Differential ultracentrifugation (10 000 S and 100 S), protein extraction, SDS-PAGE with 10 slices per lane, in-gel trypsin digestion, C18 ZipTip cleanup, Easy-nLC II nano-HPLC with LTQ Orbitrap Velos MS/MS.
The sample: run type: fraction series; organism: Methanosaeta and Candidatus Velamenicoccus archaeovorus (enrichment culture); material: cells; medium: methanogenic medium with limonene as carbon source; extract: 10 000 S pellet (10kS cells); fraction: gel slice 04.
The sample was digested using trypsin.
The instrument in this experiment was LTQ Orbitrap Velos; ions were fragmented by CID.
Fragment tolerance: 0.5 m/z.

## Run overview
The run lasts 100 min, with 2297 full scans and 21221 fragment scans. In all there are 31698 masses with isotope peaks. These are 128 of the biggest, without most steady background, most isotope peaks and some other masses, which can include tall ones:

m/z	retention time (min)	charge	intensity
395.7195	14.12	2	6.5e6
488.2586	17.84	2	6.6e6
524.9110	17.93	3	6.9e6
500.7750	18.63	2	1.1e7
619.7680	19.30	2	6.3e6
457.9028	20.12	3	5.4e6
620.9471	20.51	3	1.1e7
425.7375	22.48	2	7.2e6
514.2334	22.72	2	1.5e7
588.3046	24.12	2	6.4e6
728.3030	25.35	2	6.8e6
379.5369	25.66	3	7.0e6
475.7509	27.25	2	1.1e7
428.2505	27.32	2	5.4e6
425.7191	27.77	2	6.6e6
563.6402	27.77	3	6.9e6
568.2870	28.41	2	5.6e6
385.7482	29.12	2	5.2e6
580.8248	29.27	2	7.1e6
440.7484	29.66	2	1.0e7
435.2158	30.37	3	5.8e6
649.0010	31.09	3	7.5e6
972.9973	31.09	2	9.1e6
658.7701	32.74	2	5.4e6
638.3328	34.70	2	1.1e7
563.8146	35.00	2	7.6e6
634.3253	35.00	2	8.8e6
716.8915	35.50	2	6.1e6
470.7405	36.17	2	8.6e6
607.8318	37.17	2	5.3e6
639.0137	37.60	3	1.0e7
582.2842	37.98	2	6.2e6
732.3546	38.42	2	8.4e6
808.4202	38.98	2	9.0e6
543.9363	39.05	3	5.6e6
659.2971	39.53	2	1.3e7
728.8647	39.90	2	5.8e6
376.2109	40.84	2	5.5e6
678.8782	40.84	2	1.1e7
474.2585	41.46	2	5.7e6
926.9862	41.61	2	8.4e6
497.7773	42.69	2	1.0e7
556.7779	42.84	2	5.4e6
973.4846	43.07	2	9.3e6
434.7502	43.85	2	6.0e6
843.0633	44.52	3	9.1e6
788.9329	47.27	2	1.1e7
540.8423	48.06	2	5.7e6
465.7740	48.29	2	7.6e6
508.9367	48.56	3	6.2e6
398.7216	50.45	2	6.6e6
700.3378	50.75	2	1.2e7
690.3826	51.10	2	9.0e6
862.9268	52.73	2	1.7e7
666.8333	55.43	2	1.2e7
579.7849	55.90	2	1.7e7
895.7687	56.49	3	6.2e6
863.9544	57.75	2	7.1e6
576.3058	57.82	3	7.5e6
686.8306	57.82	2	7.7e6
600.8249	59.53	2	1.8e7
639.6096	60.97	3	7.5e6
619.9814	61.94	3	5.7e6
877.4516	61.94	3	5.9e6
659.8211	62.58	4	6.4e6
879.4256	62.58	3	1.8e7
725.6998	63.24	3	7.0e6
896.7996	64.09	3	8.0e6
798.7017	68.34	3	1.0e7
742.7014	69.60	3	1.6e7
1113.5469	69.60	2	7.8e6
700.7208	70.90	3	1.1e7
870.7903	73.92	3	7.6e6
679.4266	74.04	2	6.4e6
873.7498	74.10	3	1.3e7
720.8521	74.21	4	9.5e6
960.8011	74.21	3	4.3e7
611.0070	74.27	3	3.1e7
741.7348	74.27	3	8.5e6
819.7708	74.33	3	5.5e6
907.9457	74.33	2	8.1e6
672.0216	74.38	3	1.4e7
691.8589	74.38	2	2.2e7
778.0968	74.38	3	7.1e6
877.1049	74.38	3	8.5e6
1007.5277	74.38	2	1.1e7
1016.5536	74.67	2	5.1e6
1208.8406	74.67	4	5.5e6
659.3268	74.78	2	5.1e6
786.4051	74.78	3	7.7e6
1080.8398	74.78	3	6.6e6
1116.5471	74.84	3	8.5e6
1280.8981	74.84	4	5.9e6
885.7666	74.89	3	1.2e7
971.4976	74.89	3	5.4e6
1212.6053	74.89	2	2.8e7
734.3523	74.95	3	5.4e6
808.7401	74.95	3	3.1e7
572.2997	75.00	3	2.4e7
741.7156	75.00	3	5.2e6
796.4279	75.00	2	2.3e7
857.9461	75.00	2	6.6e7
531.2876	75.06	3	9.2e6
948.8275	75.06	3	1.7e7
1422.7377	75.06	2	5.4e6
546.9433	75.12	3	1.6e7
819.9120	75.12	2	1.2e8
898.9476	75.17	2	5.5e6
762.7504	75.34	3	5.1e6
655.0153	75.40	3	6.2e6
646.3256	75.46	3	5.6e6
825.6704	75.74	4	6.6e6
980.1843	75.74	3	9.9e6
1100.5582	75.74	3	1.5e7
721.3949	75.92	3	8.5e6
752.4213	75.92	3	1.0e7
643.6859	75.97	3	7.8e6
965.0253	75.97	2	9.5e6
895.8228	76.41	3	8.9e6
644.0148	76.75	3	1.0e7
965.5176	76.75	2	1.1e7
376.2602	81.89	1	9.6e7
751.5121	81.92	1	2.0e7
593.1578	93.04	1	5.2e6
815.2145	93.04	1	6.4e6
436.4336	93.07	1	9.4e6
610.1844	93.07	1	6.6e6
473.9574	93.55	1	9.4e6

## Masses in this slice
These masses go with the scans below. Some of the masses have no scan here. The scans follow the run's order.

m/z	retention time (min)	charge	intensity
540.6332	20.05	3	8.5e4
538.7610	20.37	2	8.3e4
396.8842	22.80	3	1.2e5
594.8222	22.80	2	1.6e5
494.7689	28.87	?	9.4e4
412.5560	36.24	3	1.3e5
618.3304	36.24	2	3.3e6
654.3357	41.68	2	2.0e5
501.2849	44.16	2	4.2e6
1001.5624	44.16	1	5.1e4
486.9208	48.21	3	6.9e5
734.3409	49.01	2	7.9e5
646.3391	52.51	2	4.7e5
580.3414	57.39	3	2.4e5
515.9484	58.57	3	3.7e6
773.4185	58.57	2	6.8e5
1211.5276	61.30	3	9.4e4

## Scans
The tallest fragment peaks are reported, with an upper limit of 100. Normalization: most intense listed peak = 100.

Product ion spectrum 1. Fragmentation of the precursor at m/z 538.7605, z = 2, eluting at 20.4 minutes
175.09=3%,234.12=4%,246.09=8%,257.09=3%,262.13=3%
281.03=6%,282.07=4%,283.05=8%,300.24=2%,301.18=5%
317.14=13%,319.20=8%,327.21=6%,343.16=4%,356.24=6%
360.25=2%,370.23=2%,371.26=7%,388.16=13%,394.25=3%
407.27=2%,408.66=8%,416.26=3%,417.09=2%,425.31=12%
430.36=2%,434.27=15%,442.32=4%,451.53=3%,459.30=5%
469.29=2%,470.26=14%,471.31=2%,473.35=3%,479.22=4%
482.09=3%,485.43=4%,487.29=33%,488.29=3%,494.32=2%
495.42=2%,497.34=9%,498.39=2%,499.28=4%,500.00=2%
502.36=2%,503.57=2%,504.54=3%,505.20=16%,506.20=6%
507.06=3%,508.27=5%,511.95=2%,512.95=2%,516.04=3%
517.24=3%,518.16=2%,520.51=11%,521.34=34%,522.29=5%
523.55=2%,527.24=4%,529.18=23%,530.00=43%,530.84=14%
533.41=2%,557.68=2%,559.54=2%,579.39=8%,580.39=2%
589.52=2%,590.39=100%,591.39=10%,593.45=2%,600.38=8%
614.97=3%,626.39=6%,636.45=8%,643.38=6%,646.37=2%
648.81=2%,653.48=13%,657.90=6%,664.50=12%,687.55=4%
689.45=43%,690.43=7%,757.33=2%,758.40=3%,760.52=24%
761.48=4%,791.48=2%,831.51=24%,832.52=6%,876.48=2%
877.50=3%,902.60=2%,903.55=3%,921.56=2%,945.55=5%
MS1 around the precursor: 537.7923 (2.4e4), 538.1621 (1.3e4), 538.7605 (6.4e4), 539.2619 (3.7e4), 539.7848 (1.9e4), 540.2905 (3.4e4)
Rank 1: MNAAVGVDGSR, probability 99%
Labelled peaks: 175.09 = y(1), 246.09 = b(2), 262.13 = y(2), 300.24 = b(3)-NH3, 301.18 = y(3)-H2O, 317.14 = b(3), 319.20 = y(3), 360.25 = a(4), 370.23 = b(4)-H2O, 371.26 = b(4)-NH3, 388.16 = b(4), 434.27 = y(4), 459.30 = a(5), 469.29 = b(5)-H2O, 470.26 = b(5)-NH3, 471.31 = b(5)-NH3+i, 487.29 = b(5), 488.29 = b(5)+i, 527.24 = b(6)-NH3, 530.00 = precursor-H2O(2+), 533.41 = y(5), 590.39 = y(6), 591.39 = y(6)+i, 626.39 = b(7)-NH3, 643.38 = b(7), 689.45 = y(7), 690.43 = y(7)+i, 758.40 = b(8), 760.52 = y(8), 761.48 = y(8)+i, 831.51 = y(9), 832.52 = y(9)+i, 902.60 = b(10), 945.55 = y(10)

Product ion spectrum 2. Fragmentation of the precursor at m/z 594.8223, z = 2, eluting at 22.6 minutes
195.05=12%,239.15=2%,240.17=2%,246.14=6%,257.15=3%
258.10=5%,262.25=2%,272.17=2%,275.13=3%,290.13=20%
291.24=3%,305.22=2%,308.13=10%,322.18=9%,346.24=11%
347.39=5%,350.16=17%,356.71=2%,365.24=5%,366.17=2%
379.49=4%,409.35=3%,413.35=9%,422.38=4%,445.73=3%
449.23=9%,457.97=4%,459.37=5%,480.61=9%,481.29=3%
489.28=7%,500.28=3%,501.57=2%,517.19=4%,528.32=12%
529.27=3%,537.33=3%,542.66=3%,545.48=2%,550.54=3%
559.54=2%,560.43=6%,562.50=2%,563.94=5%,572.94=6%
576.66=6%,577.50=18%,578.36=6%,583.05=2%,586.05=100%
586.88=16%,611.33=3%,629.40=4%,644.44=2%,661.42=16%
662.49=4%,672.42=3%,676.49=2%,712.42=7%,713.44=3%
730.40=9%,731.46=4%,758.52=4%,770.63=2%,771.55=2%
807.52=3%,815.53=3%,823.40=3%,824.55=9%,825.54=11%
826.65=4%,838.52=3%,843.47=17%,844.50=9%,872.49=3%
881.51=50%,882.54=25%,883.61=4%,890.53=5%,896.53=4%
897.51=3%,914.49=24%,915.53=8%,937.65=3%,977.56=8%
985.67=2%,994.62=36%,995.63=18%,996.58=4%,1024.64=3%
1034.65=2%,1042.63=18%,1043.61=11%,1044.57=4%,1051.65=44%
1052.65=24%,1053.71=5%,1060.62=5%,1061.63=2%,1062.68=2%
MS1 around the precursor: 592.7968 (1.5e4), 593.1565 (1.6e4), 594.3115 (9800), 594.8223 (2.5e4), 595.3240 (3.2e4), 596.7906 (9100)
Rank 1: HGLGYTTIAQK, probability 99%
Labelled peaks: 195.05 = b(2), 257.15 = y(2)-H2O, 275.13 = y(2), 290.13 = b(3)-H2O, 308.13 = b(3), 346.24 = y(3), 365.24 = b(4), 459.37 = y(4), 500.28 = a(5), 528.32 = b(5), 529.27 = b(5)+i, 560.43 = y(5), 586.05 = precursor-H2O(2+), 611.33 = b(6)-H2O, 629.40 = b(6), 644.44 = y(6)-NH3, 661.42 = y(6), 662.49 = y(6)+i, 712.42 = b(7)-H2O, 713.44 = b(7)-H2O+i, 730.40 = b(7), 731.46 = b(7)+i, 824.55 = y(7), 825.54 = b(8)-H2O, 826.65 = b(8)-H2O+i, 843.47 = b(8), 844.50 = b(8)+i, 881.51 = y(8), 882.54 = y(8)+i, 896.53 = b(9)-H2O, 897.51 = b(9)-H2O+i, 914.49 = b(9), 915.53 = b(9)+i, 977.56 = y(9)-NH3, 994.62 = y(9), 995.63 = y(9)+i, 1024.64 = b(10)-H2O, 1042.63 = b(10), 1043.61 = b(10)+i, 1051.65 = y(10), 1052.65 = y(10)+i

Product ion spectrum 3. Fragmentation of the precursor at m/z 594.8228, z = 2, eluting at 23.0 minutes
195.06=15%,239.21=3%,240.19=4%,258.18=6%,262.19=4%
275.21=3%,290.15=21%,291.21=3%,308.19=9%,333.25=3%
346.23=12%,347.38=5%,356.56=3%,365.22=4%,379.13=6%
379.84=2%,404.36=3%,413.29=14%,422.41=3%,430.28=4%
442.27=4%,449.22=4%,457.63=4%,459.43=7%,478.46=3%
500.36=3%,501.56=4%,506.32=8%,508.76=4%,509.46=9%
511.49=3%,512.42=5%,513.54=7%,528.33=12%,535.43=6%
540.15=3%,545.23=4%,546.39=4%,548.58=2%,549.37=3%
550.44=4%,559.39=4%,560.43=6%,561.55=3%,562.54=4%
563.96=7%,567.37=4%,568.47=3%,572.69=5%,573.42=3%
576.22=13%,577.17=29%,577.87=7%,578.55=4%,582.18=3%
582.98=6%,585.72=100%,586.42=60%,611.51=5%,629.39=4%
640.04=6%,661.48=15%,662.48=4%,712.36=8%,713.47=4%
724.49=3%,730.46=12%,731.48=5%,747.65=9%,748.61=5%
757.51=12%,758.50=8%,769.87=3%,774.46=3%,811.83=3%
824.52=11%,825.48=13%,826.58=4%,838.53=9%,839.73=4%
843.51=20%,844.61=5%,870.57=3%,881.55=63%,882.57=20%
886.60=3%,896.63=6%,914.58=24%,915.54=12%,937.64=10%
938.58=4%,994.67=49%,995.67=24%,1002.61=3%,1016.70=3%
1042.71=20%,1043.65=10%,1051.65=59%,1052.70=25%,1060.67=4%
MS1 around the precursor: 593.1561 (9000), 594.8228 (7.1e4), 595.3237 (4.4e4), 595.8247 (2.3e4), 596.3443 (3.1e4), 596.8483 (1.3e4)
Same precursor as scan 2 and at about the same time. Shared peaks include scan 2's y(3), y(4), y(5), y(6), y(7), y(8), y(9) and y(10).
Rank 1: HGLGYTTIAQK, probability 99%
Labelled peaks: 195.06 = b(2), 258.18 = y(2)-NH3, 275.21 = y(2), 290.15 = b(3)-H2O, 308.19 = b(3), 346.23 = y(3), 365.22 = b(4), 459.43 = y(4), 500.36 = a(5), 528.33 = b(5), 560.43 = y(5), 561.55 = y(5)+i, 585.72 = precursor-H2O(2+), 629.39 = b(6), 661.48 = y(6), 662.48 = y(6)+i, 712.36 = b(7)-H2O, 713.47 = b(7)-H2O+i, 730.46 = b(7), 731.48 = b(7)+i, 824.52 = y(7), 825.48 = b(8)-H2O, 826.58 = b(8)-H2O+i, 843.51 = b(8), 844.61 = b(8)+i, 881.55 = y(8), 882.57 = y(8)+i, 886.60 = a(9), 914.58 = b(9), 915.54 = b(9)+i, 994.67 = y(9), 995.67 = y(9)+i, 1042.71 = b(10), 1043.65 = b(10)+i, 1051.65 = y(10), 1052.70 = y(10)+i

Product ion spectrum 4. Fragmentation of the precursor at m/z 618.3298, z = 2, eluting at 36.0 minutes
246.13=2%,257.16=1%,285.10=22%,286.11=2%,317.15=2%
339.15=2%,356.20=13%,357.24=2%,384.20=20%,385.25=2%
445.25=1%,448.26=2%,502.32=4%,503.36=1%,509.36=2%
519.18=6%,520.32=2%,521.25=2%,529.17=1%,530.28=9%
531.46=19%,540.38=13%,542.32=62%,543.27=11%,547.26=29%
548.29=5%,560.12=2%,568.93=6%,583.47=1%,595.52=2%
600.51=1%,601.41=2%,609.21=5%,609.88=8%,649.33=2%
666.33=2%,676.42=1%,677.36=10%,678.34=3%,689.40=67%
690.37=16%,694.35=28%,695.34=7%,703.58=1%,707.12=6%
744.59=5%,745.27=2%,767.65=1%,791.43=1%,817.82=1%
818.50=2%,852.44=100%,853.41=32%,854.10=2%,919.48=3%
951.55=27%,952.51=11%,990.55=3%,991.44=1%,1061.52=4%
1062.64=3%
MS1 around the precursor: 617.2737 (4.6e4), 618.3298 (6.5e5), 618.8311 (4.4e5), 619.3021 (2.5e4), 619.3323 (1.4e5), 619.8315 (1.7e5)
Rank 1: VGQVYFPQAAR, probability 99%
Labelled peaks: 246.13 = y(2), 285.10 = b(3), 317.15 = y(3), 356.20 = a(4), 384.20 = b(4), 385.25 = b(4)+i, 445.25 = y(4), 530.28 = b(5)-NH3, 540.38 = y(9)(2+), 542.32 = y(5), 543.27 = y(5)+i, 547.26 = b(5), 548.29 = b(5)+i, 568.93 = y(10)(2+), 666.33 = a(6), 677.36 = b(6)-NH3, 678.34 = b(6)-NH3+i, 689.40 = y(6), 690.37 = y(6)+i, 694.35 = b(6), 695.34 = b(6)+i, 791.43 = b(7), 852.44 = y(7), 853.41 = y(7)+i, 919.48 = b(8), 951.55 = y(8), 952.51 = y(8)+i, 990.55 = b(9), 991.44 = b(9)+i, 1061.52 = b(10), 1062.64 = b(10)+i

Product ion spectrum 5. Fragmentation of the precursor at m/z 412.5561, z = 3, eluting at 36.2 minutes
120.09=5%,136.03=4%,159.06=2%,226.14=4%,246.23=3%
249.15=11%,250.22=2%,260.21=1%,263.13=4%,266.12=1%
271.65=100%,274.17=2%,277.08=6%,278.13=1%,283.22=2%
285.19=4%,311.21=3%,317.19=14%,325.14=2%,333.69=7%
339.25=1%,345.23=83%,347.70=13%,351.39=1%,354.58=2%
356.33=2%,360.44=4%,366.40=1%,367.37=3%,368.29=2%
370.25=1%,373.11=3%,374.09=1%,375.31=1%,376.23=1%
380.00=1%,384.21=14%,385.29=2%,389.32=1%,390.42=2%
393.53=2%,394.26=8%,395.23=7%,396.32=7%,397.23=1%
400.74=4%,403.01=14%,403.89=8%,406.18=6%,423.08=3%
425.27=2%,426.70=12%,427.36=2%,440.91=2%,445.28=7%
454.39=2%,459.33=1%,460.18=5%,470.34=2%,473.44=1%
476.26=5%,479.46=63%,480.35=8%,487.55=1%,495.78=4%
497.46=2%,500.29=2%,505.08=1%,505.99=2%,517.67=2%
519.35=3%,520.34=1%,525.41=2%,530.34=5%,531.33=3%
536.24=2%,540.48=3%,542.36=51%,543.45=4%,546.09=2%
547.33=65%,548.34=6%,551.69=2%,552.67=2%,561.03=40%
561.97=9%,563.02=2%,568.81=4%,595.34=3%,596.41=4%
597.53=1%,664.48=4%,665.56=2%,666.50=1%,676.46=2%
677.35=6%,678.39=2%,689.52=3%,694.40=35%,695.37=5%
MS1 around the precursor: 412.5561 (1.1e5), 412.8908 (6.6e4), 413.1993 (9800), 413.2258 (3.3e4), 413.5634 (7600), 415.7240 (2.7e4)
The same neutral mass as scan 4, at another charge and at about the same time. Shared peaks include that scan's b(4), b(5), b(6), y(2), y(3), y(4), y(5) and y(10)(2+).
Rank 1: VGQVYFPQAAR, probability 99%
Labelled peaks: 120.09 = immonium F, 136.03 = immonium Y, 246.23 = y(2), 271.65 = y(5)(2+), 285.19 = b(3), 317.19 = y(3), 345.23 = y(6)(2+), 347.70 = b(6)(2+), 384.21 = b(4), 385.29 = b(4)+i, 426.70 = y(7)(2+), 445.28 = y(4), 476.26 = y(8)(2+), 542.36 = y(5), 543.45 = y(5)+i, 547.33 = b(5), 548.34 = b(5)+i, 568.81 = y(10)(2+), 694.40 = b(6), 695.37 = b(6)+i

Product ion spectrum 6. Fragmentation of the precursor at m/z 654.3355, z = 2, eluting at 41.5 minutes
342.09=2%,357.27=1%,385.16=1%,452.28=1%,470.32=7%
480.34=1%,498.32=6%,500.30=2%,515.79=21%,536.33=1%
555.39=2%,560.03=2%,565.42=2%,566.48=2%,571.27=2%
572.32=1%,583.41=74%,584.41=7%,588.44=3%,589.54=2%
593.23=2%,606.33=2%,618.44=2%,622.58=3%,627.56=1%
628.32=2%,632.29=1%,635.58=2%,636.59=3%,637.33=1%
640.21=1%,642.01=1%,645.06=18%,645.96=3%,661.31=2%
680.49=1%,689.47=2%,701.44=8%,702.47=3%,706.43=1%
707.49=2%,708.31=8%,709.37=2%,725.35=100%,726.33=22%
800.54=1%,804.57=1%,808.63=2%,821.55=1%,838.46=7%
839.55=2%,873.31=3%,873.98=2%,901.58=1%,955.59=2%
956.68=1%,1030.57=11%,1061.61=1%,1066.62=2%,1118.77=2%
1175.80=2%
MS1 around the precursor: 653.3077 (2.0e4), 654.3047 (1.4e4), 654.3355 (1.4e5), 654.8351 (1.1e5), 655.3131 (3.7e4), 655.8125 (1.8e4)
Rank 1: LKDLLPQM(+15.99)YGN, probability 99%
Labelled peaks: 470.32 = b(4), 555.39 = a(5), 565.42 = b(5)-H2O, 583.41 = b(5), 584.41 = b(5)+i, 588.44 = b(10)(2+), 645.06 = precursor-H2O(2+), 708.31 = y(6)-NH3, 709.37 = y(6)-NH3+i, 725.35 = y(6), 726.33 = y(6)+i, 808.63 = b(7), 838.46 = y(7), 839.55 = y(7)+i, 955.59 = b(8), 956.68 = b(8)+i

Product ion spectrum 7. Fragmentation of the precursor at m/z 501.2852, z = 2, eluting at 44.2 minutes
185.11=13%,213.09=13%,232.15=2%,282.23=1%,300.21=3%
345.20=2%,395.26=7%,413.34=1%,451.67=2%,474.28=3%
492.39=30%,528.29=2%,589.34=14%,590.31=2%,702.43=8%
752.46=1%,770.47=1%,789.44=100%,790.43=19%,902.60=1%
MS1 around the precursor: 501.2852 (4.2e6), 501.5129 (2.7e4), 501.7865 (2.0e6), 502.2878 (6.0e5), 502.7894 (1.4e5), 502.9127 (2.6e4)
Rank 1: VISIDELGR, probability 99%
Labelled peaks: 185.11 = a(2), 213.09 = b(2), 232.15 = y(2), 282.23 = b(3)-H2O, 300.21 = b(3), 345.20 = y(3), 413.34 = b(4), 474.28 = y(4), 492.39 = precursor-H2O(2+), 528.29 = b(5), 589.34 = y(5), 590.31 = y(5)+i, 702.43 = y(6), 752.46 = b(7)-H2O, 770.47 = b(7), 789.44 = y(7), 790.43 = y(7)+i

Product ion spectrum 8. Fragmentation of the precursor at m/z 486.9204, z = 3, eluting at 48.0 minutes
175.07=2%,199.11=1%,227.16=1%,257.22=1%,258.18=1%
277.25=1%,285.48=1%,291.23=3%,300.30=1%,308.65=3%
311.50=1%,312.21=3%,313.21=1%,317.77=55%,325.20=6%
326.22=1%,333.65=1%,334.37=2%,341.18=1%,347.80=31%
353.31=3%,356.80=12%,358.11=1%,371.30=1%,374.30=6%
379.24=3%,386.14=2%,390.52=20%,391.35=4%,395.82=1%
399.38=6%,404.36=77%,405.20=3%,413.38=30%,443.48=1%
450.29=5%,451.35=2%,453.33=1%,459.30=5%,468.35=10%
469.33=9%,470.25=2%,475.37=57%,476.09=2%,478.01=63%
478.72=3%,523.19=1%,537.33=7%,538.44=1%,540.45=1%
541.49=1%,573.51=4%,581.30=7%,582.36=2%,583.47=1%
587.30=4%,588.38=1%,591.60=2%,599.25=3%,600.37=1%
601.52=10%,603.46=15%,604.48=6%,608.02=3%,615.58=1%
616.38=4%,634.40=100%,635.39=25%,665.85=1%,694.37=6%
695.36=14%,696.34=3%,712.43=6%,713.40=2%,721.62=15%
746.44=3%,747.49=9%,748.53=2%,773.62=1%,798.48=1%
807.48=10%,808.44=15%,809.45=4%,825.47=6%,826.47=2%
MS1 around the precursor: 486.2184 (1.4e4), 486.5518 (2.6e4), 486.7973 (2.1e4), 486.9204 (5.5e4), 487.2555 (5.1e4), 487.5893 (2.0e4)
Rank 1: no peptide assigned

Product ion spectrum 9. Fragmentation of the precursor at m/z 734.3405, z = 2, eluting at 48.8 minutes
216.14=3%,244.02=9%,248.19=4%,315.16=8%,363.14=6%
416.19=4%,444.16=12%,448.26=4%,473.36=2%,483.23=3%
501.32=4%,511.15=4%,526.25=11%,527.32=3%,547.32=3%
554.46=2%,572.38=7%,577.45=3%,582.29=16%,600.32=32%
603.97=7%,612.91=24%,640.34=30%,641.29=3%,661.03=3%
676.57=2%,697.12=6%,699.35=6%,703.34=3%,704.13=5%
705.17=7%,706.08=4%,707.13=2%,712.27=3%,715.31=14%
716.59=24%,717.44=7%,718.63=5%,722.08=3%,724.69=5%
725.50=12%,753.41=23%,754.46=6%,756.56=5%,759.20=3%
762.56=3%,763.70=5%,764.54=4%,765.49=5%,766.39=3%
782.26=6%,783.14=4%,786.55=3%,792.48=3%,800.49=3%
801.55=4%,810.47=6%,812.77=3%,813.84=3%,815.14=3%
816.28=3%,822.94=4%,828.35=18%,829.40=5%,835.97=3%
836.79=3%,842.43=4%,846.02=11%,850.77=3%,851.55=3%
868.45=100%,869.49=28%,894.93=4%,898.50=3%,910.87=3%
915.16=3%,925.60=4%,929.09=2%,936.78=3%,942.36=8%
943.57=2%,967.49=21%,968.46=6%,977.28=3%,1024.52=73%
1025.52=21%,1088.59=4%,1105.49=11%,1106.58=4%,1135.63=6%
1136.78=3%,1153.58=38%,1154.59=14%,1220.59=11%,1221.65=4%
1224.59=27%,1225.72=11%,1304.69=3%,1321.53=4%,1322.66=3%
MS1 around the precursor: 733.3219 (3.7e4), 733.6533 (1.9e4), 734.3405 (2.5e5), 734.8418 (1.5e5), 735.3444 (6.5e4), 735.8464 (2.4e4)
Rank 1: GWAEGVDLNYDTK, probability 99%
Labelled peaks: 216.14 = a(2), 244.02 = b(2), 248.19 = y(2), 315.16 = b(3), 363.14 = y(3), 416.19 = a(4), 444.16 = b(4), 483.23 = b(5)-H2O, 501.32 = b(5), 526.25 = y(4), 527.32 = y(4)+i, 582.29 = b(6)-H2O, 600.32 = b(6), 612.91 = y(11)(2+), 640.34 = y(5), 641.29 = y(5)+i, 715.31 = b(7), 725.50 = precursor-H2O(2+), 753.41 = y(6), 754.46 = y(6)+i, 810.47 = b(8)-H2O, 828.35 = b(8), 829.40 = b(8)+i, 868.45 = y(7), 869.49 = y(7)+i, 942.36 = b(9), 967.49 = y(8), 968.46 = y(8)+i, 1024.52 = y(9), 1025.52 = y(9)+i, 1105.49 = b(10), 1106.58 = b(10)+i, 1135.63 = y(10)-H2O, 1136.78 = y(10)-H2O+i, 1153.58 = y(10), 1154.59 = y(10)+i, 1220.59 = b(11), 1221.65 = b(11)+i, 1224.59 = y(11), 1225.72 = y(11)+i, 1321.53 = b(12), 1322.66 = b(12)+i

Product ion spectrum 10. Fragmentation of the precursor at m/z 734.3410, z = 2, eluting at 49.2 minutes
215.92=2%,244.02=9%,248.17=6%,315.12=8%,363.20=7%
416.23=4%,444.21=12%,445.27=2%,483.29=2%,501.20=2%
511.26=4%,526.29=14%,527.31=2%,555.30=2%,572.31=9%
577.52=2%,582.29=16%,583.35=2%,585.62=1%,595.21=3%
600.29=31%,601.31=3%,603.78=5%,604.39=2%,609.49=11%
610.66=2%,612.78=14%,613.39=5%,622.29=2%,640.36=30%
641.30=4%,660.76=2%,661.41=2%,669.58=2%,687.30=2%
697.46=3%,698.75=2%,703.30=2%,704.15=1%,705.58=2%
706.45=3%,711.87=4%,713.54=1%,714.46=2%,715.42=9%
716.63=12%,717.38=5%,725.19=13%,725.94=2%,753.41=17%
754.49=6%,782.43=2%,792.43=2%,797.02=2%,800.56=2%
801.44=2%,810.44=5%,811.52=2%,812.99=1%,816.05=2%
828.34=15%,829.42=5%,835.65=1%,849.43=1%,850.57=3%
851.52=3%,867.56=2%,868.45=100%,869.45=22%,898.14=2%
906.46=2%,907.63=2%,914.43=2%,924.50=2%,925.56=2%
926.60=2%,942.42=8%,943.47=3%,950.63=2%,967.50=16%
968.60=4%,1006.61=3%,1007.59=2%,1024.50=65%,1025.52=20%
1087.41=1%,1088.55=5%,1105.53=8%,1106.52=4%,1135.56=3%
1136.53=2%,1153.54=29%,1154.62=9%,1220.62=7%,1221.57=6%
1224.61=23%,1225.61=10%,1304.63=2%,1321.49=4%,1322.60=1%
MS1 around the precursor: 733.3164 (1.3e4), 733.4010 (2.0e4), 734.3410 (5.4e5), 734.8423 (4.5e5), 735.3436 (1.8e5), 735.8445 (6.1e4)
The same precursor as scan 9 and at about the same time. Recurring here: scan 9's y(5), y(6), y(7), y(8), y(9), y(10), y(11) and y(11)(2+).
Rank 1: GWAEGVDLNYDTK, probability 99%
Labelled peaks: 244.02 = b(2), 248.17 = y(2), 315.12 = b(3), 363.20 = y(3), 416.23 = a(4), 444.21 = b(4), 445.27 = b(4)+i, 483.29 = b(5)-H2O, 501.20 = b(5), 526.29 = y(4), 527.31 = y(4)+i, 572.31 = a(6), 582.29 = b(6)-H2O, 583.35 = b(6)-H2O+i, 600.29 = b(6), 601.31 = b(6)+i, 612.78 = y(11)(2+), 640.36 = y(5), 641.30 = y(5)+i, 715.42 = b(7), 725.19 = precursor-H2O(2+), 753.41 = y(6), 754.49 = y(6)+i, 810.44 = b(8)-H2O, 811.52 = b(8)-H2O+i, 828.34 = b(8), 829.42 = b(8)+i, 868.45 = y(7), 869.45 = y(7)+i, 924.50 = b(9)-H2O, 942.42 = b(9), 943.47 = b(9)+i, 967.50 = y(8), 968.60 = y(8)+i, 1024.50 = y(9), 1025.52 = y(9)+i, 1088.55 = b(10)-NH3, 1105.53 = b(10), 1106.52 = b(10)+i, 1135.56 = y(10)-H2O, 1153.54 = y(10), 1154.62 = y(10)+i, 1220.62 = b(11), 1221.57 = b(11)+i, 1224.61 = y(11), 1225.61 = y(11)+i, 1304.63 = b(12)-NH3, 1321.49 = b(12), 1322.60 = b(12)+i

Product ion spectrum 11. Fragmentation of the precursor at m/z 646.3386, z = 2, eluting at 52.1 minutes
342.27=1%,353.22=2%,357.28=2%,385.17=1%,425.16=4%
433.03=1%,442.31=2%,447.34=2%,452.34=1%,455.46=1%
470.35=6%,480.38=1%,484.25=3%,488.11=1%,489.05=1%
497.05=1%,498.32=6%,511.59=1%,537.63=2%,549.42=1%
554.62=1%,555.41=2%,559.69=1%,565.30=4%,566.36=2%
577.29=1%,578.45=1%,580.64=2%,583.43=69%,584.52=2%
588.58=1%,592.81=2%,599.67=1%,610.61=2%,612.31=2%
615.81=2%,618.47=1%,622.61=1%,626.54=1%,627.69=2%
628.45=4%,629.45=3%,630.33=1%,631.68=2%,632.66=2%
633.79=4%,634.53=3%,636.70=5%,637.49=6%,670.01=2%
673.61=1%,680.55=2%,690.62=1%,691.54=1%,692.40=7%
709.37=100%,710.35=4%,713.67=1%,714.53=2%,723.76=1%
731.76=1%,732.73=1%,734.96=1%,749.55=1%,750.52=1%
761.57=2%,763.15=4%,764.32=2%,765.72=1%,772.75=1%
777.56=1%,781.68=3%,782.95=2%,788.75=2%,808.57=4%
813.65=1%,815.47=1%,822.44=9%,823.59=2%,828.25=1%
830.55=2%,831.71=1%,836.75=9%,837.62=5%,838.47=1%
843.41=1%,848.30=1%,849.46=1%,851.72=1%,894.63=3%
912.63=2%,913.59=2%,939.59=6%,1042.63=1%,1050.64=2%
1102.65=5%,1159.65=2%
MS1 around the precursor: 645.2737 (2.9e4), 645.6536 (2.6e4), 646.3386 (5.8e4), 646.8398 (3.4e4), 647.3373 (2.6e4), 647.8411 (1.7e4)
Against scan 6, the neutral mass is about 15.99 Da lighter. The peaks in common include that scan's b(4), b(5) and b(7). Shifted by that mass: scan 6's b(8) to 939.59, y(6) to 709.37, y(7) to 822.44.
Rank 1: LKDLLPQMYGN, probability 99%
Labelled peaks: 470.35 = b(4), 484.25 = y(4), 555.41 = a(5), 583.43 = b(5), 584.52 = b(5)+i, 637.49 = precursor-H2O(2+), 680.55 = b(6), 692.40 = y(6)-NH3, 709.37 = y(6), 710.35 = y(6)+i, 808.57 = b(7), 822.44 = y(7), 823.59 = y(7)+i, 939.59 = b(8), 1050.64 = y(9), 1102.65 = b(9), 1159.65 = b(10)

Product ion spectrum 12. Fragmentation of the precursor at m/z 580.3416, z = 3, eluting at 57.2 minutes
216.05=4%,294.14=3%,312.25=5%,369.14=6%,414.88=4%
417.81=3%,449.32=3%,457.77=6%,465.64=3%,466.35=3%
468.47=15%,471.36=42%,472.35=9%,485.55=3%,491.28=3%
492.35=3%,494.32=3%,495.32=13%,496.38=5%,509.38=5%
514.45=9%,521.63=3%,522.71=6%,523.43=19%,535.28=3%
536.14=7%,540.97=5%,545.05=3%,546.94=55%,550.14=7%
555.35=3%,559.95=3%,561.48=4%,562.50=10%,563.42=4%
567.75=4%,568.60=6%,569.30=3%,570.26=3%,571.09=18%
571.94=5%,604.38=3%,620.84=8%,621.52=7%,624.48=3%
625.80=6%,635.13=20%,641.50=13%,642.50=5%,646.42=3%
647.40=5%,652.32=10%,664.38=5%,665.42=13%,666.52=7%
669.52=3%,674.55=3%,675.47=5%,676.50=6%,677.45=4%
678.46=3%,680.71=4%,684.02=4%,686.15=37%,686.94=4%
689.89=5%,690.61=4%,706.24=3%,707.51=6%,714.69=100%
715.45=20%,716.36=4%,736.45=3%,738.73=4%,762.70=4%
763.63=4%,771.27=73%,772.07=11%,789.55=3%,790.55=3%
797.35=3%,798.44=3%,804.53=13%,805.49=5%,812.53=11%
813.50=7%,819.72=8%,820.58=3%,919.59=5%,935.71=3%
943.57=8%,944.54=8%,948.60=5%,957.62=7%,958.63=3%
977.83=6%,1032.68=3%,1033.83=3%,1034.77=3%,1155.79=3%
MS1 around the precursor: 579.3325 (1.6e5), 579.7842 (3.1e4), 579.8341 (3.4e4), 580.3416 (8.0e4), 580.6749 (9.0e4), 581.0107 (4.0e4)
Rank 1: TPIGPLKLDYGIPLNK, probability 99%
Labelled peaks: 312.25 = b(3), 466.35 = b(5), 468.47 = b(9)(2+), 471.36 = y(4), 472.35 = y(4)+i, 514.45 = y(14)(3+), 546.94 = y(15)(3+), 635.13 = b(12)(2+), 641.50 = y(6), 642.50 = y(6)+i, 686.15 = y(12)(2+), 707.51 = b(7), 714.69 = y(13)(2+), 771.27 = y(14)(2+), 804.53 = y(7), 805.49 = y(7)+i, 919.59 = y(8), 935.71 = b(9), 1032.68 = y(9), 1155.79 = b(11)

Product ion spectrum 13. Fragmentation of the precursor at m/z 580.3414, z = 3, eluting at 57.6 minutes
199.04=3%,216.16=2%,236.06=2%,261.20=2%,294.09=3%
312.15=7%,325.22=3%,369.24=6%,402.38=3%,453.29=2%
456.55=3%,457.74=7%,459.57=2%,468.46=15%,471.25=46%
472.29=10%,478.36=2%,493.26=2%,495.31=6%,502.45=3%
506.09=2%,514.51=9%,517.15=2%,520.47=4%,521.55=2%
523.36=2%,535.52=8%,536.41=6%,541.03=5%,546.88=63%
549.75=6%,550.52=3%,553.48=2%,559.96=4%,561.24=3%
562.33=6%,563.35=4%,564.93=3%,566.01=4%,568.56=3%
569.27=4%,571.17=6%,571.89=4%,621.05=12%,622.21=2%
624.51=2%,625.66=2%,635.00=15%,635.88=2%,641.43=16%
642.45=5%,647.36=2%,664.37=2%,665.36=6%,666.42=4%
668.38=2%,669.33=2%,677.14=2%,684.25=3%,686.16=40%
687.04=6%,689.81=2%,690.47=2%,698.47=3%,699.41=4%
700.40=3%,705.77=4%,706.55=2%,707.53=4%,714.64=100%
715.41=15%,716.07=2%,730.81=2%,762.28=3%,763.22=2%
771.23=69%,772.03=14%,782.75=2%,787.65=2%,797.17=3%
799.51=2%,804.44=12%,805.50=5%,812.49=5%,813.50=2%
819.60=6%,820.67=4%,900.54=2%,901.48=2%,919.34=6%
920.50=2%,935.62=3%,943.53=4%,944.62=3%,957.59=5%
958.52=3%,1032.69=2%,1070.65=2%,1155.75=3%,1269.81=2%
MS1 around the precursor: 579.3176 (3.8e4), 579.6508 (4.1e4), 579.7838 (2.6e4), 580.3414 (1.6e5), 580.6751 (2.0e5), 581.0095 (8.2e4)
The same precursor as scan 12 and at about the same time. The peaks in common include that scan's y(4), y(6), y(7), y(12)(2+), y(13)(2+), y(14)(2+), y(14)(3+) and y(15)(3+).
Rank 1: TPIGPLKLDYGIPLNK, probability 99%
Labelled peaks: 199.04 = b(2), 312.15 = b(3), 369.24 = b(4), 453.29 = y(4)-H2O, 468.46 = b(9)(2+), 471.25 = y(4), 472.29 = y(4)+i, 514.51 = y(14)(3+), 546.88 = y(15)(3+), 549.75 = b(10)(2+), 635.00 = b(12)(2+), 641.43 = y(6), 642.45 = y(6)+i, 686.16 = y(12)(2+), 707.53 = b(7), 714.64 = y(13)(2+), 771.23 = y(14)(2+), 804.44 = y(7), 805.50 = y(7)+i, 819.60 = y(15)(2+), 935.62 = b(9), 1155.75 = b(11)

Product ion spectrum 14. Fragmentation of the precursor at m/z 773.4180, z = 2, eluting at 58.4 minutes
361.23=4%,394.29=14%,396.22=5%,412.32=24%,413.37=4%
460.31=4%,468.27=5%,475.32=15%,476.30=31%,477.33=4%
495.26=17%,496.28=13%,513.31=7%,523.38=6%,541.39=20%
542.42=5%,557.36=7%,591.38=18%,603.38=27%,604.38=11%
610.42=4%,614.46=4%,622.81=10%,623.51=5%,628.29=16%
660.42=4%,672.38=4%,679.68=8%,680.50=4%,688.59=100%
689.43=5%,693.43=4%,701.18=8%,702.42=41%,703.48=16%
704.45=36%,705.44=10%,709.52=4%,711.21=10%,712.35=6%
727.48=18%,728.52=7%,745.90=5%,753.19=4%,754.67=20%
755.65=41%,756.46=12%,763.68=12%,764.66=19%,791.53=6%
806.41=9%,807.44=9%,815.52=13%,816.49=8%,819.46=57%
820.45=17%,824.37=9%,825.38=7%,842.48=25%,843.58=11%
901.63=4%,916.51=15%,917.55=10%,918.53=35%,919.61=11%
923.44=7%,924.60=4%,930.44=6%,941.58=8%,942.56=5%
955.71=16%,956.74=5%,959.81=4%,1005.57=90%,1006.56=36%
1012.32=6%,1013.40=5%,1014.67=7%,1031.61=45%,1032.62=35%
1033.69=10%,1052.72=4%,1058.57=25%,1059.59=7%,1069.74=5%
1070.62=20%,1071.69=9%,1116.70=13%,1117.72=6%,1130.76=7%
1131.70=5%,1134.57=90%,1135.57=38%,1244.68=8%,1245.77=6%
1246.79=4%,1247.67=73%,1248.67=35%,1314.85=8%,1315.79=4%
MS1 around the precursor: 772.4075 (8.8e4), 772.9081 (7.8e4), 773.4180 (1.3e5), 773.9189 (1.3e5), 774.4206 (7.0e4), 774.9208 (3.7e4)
Rank 1: GIKLESVDLDMLGR, probability 99%
Labelled peaks: 394.29 = b(4)-H2O, 412.32 = b(4), 413.37 = b(4)+i, 476.30 = y(4), 477.33 = y(4)+i, 513.31 = a(5), 523.38 = b(5)-H2O, 541.39 = b(5), 542.42 = b(5)+i, 591.38 = y(5), 610.42 = b(6)-H2O, 628.29 = b(6), 688.59 = y(12)(2+), 704.45 = y(6), 705.44 = y(6)+i, 709.52 = b(7)-H2O, 727.48 = b(7), 728.52 = b(7)+i, 764.66 = precursor-H2O(2+), 819.46 = y(7), 820.45 = y(7)+i, 842.48 = b(8), 843.58 = b(8)+i, 918.53 = y(8), 919.61 = y(8)+i, 955.71 = b(9), 956.74 = b(9)+i, 1005.57 = y(9), 1006.56 = y(9)+i, 1070.62 = b(10), 1071.69 = b(10)+i, 1134.57 = y(10), 1135.57 = y(10)+i, 1247.67 = y(11), 1248.67 = y(11)+i, 1314.85 = b(12), 1315.79 = b(12)+i

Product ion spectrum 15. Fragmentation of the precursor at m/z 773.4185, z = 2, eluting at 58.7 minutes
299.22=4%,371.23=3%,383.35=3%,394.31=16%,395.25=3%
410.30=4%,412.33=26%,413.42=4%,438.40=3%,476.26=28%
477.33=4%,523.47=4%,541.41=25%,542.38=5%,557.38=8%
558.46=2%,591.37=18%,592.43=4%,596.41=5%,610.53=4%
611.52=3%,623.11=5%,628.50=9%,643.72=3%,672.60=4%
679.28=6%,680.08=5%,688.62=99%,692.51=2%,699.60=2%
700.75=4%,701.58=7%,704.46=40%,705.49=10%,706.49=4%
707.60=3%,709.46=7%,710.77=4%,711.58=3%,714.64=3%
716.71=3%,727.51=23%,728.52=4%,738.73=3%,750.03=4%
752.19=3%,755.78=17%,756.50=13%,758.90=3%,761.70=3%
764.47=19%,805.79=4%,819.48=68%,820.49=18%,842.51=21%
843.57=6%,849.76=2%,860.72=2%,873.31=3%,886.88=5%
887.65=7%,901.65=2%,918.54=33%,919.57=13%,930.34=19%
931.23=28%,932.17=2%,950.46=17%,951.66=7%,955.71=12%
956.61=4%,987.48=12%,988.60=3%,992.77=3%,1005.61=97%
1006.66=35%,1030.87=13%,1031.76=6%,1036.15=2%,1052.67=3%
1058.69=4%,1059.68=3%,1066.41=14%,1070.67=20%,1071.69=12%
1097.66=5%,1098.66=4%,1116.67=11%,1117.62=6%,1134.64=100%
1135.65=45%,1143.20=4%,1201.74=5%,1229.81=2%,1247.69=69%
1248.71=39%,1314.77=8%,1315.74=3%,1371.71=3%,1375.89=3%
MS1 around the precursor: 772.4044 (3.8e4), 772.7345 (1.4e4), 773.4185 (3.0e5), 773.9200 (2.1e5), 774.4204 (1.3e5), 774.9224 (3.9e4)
Same precursor as scan 14 and at about the same time. Recurring here: scan 14's y(5), y(6), y(7), y(8), y(9), y(10), y(11) and y(12)(2+).
Rank 1: GIKLESVDLDMLGR, probability 99%
Labelled peaks: 299.22 = b(3), 394.31 = b(4)-H2O, 410.30 = y(7)(2+), 412.33 = b(4), 413.42 = b(4)+i, 476.26 = y(4), 477.33 = y(4)+i, 523.47 = b(5)-H2O, 541.41 = b(5), 542.38 = b(5)+i, 591.37 = y(5), 592.43 = y(5)+i, 628.50 = b(6), 688.62 = y(12)(2+), 704.46 = y(6), 705.49 = y(6)+i, 709.46 = b(7)-H2O, 727.51 = b(7), 728.52 = b(7)+i, 764.47 = precursor-H2O(2+), 819.48 = y(7), 820.49 = y(7)+i, 842.51 = b(8), 843.57 = b(8)+i, 918.54 = y(8), 919.57 = y(8)+i, 955.71 = b(9), 956.61 = b(9)+i, 987.48 = y(9)-H2O, 1005.61 = y(9), 1006.66 = y(9)+i, 1052.67 = b(10)-H2O, 1070.67 = b(10), 1071.69 = b(10)+i, 1116.67 = y(10)-H2O, 1134.64 = y(10), 1135.65 = y(10)+i, 1201.74 = b(11), 1247.69 = y(11), 1248.71 = y(11)+i, 1314.77 = b(12), 1315.74 = b(12)+i, 1371.71 = b(13), 1375.89 = y(12)

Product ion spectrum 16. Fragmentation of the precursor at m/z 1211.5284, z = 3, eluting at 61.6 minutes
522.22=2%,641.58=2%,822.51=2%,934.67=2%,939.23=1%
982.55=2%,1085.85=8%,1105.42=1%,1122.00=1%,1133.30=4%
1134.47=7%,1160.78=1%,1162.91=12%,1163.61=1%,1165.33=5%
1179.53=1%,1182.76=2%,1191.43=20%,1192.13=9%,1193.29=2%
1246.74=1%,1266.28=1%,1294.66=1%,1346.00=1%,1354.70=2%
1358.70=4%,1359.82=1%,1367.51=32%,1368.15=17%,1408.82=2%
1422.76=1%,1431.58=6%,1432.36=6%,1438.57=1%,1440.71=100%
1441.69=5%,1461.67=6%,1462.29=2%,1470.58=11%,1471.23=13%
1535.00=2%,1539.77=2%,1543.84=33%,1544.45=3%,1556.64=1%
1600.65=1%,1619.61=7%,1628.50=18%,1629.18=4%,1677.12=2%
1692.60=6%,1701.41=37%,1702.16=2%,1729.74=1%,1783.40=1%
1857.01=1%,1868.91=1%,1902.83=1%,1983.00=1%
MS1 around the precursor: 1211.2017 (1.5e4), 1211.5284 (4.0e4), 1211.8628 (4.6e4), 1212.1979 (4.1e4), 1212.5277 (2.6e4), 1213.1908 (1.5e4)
Rank 1: unidentified

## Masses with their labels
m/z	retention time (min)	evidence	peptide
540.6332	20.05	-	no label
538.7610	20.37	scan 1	MNAAVGVDGSR
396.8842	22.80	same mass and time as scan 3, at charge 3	HGLGYTTIAQK
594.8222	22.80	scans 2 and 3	HGLGYTTIAQK
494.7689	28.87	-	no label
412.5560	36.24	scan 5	VGQVYFPQAAR
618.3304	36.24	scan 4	VGQVYFPQAAR
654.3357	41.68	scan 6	LKDLLPQM(+15.99)YGN
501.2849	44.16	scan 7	VISIDELGR
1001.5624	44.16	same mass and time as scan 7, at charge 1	VISIDELGR
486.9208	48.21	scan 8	no label
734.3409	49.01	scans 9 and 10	GWAEGVDLNYDTK
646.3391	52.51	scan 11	LKDLLPQMYGN
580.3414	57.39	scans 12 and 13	TPIGPLKLDYGIPLNK
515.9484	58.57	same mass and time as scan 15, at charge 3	GIKLESVDLDMLGR
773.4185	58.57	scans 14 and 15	GIKLESVDLDMLGR
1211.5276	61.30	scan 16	no label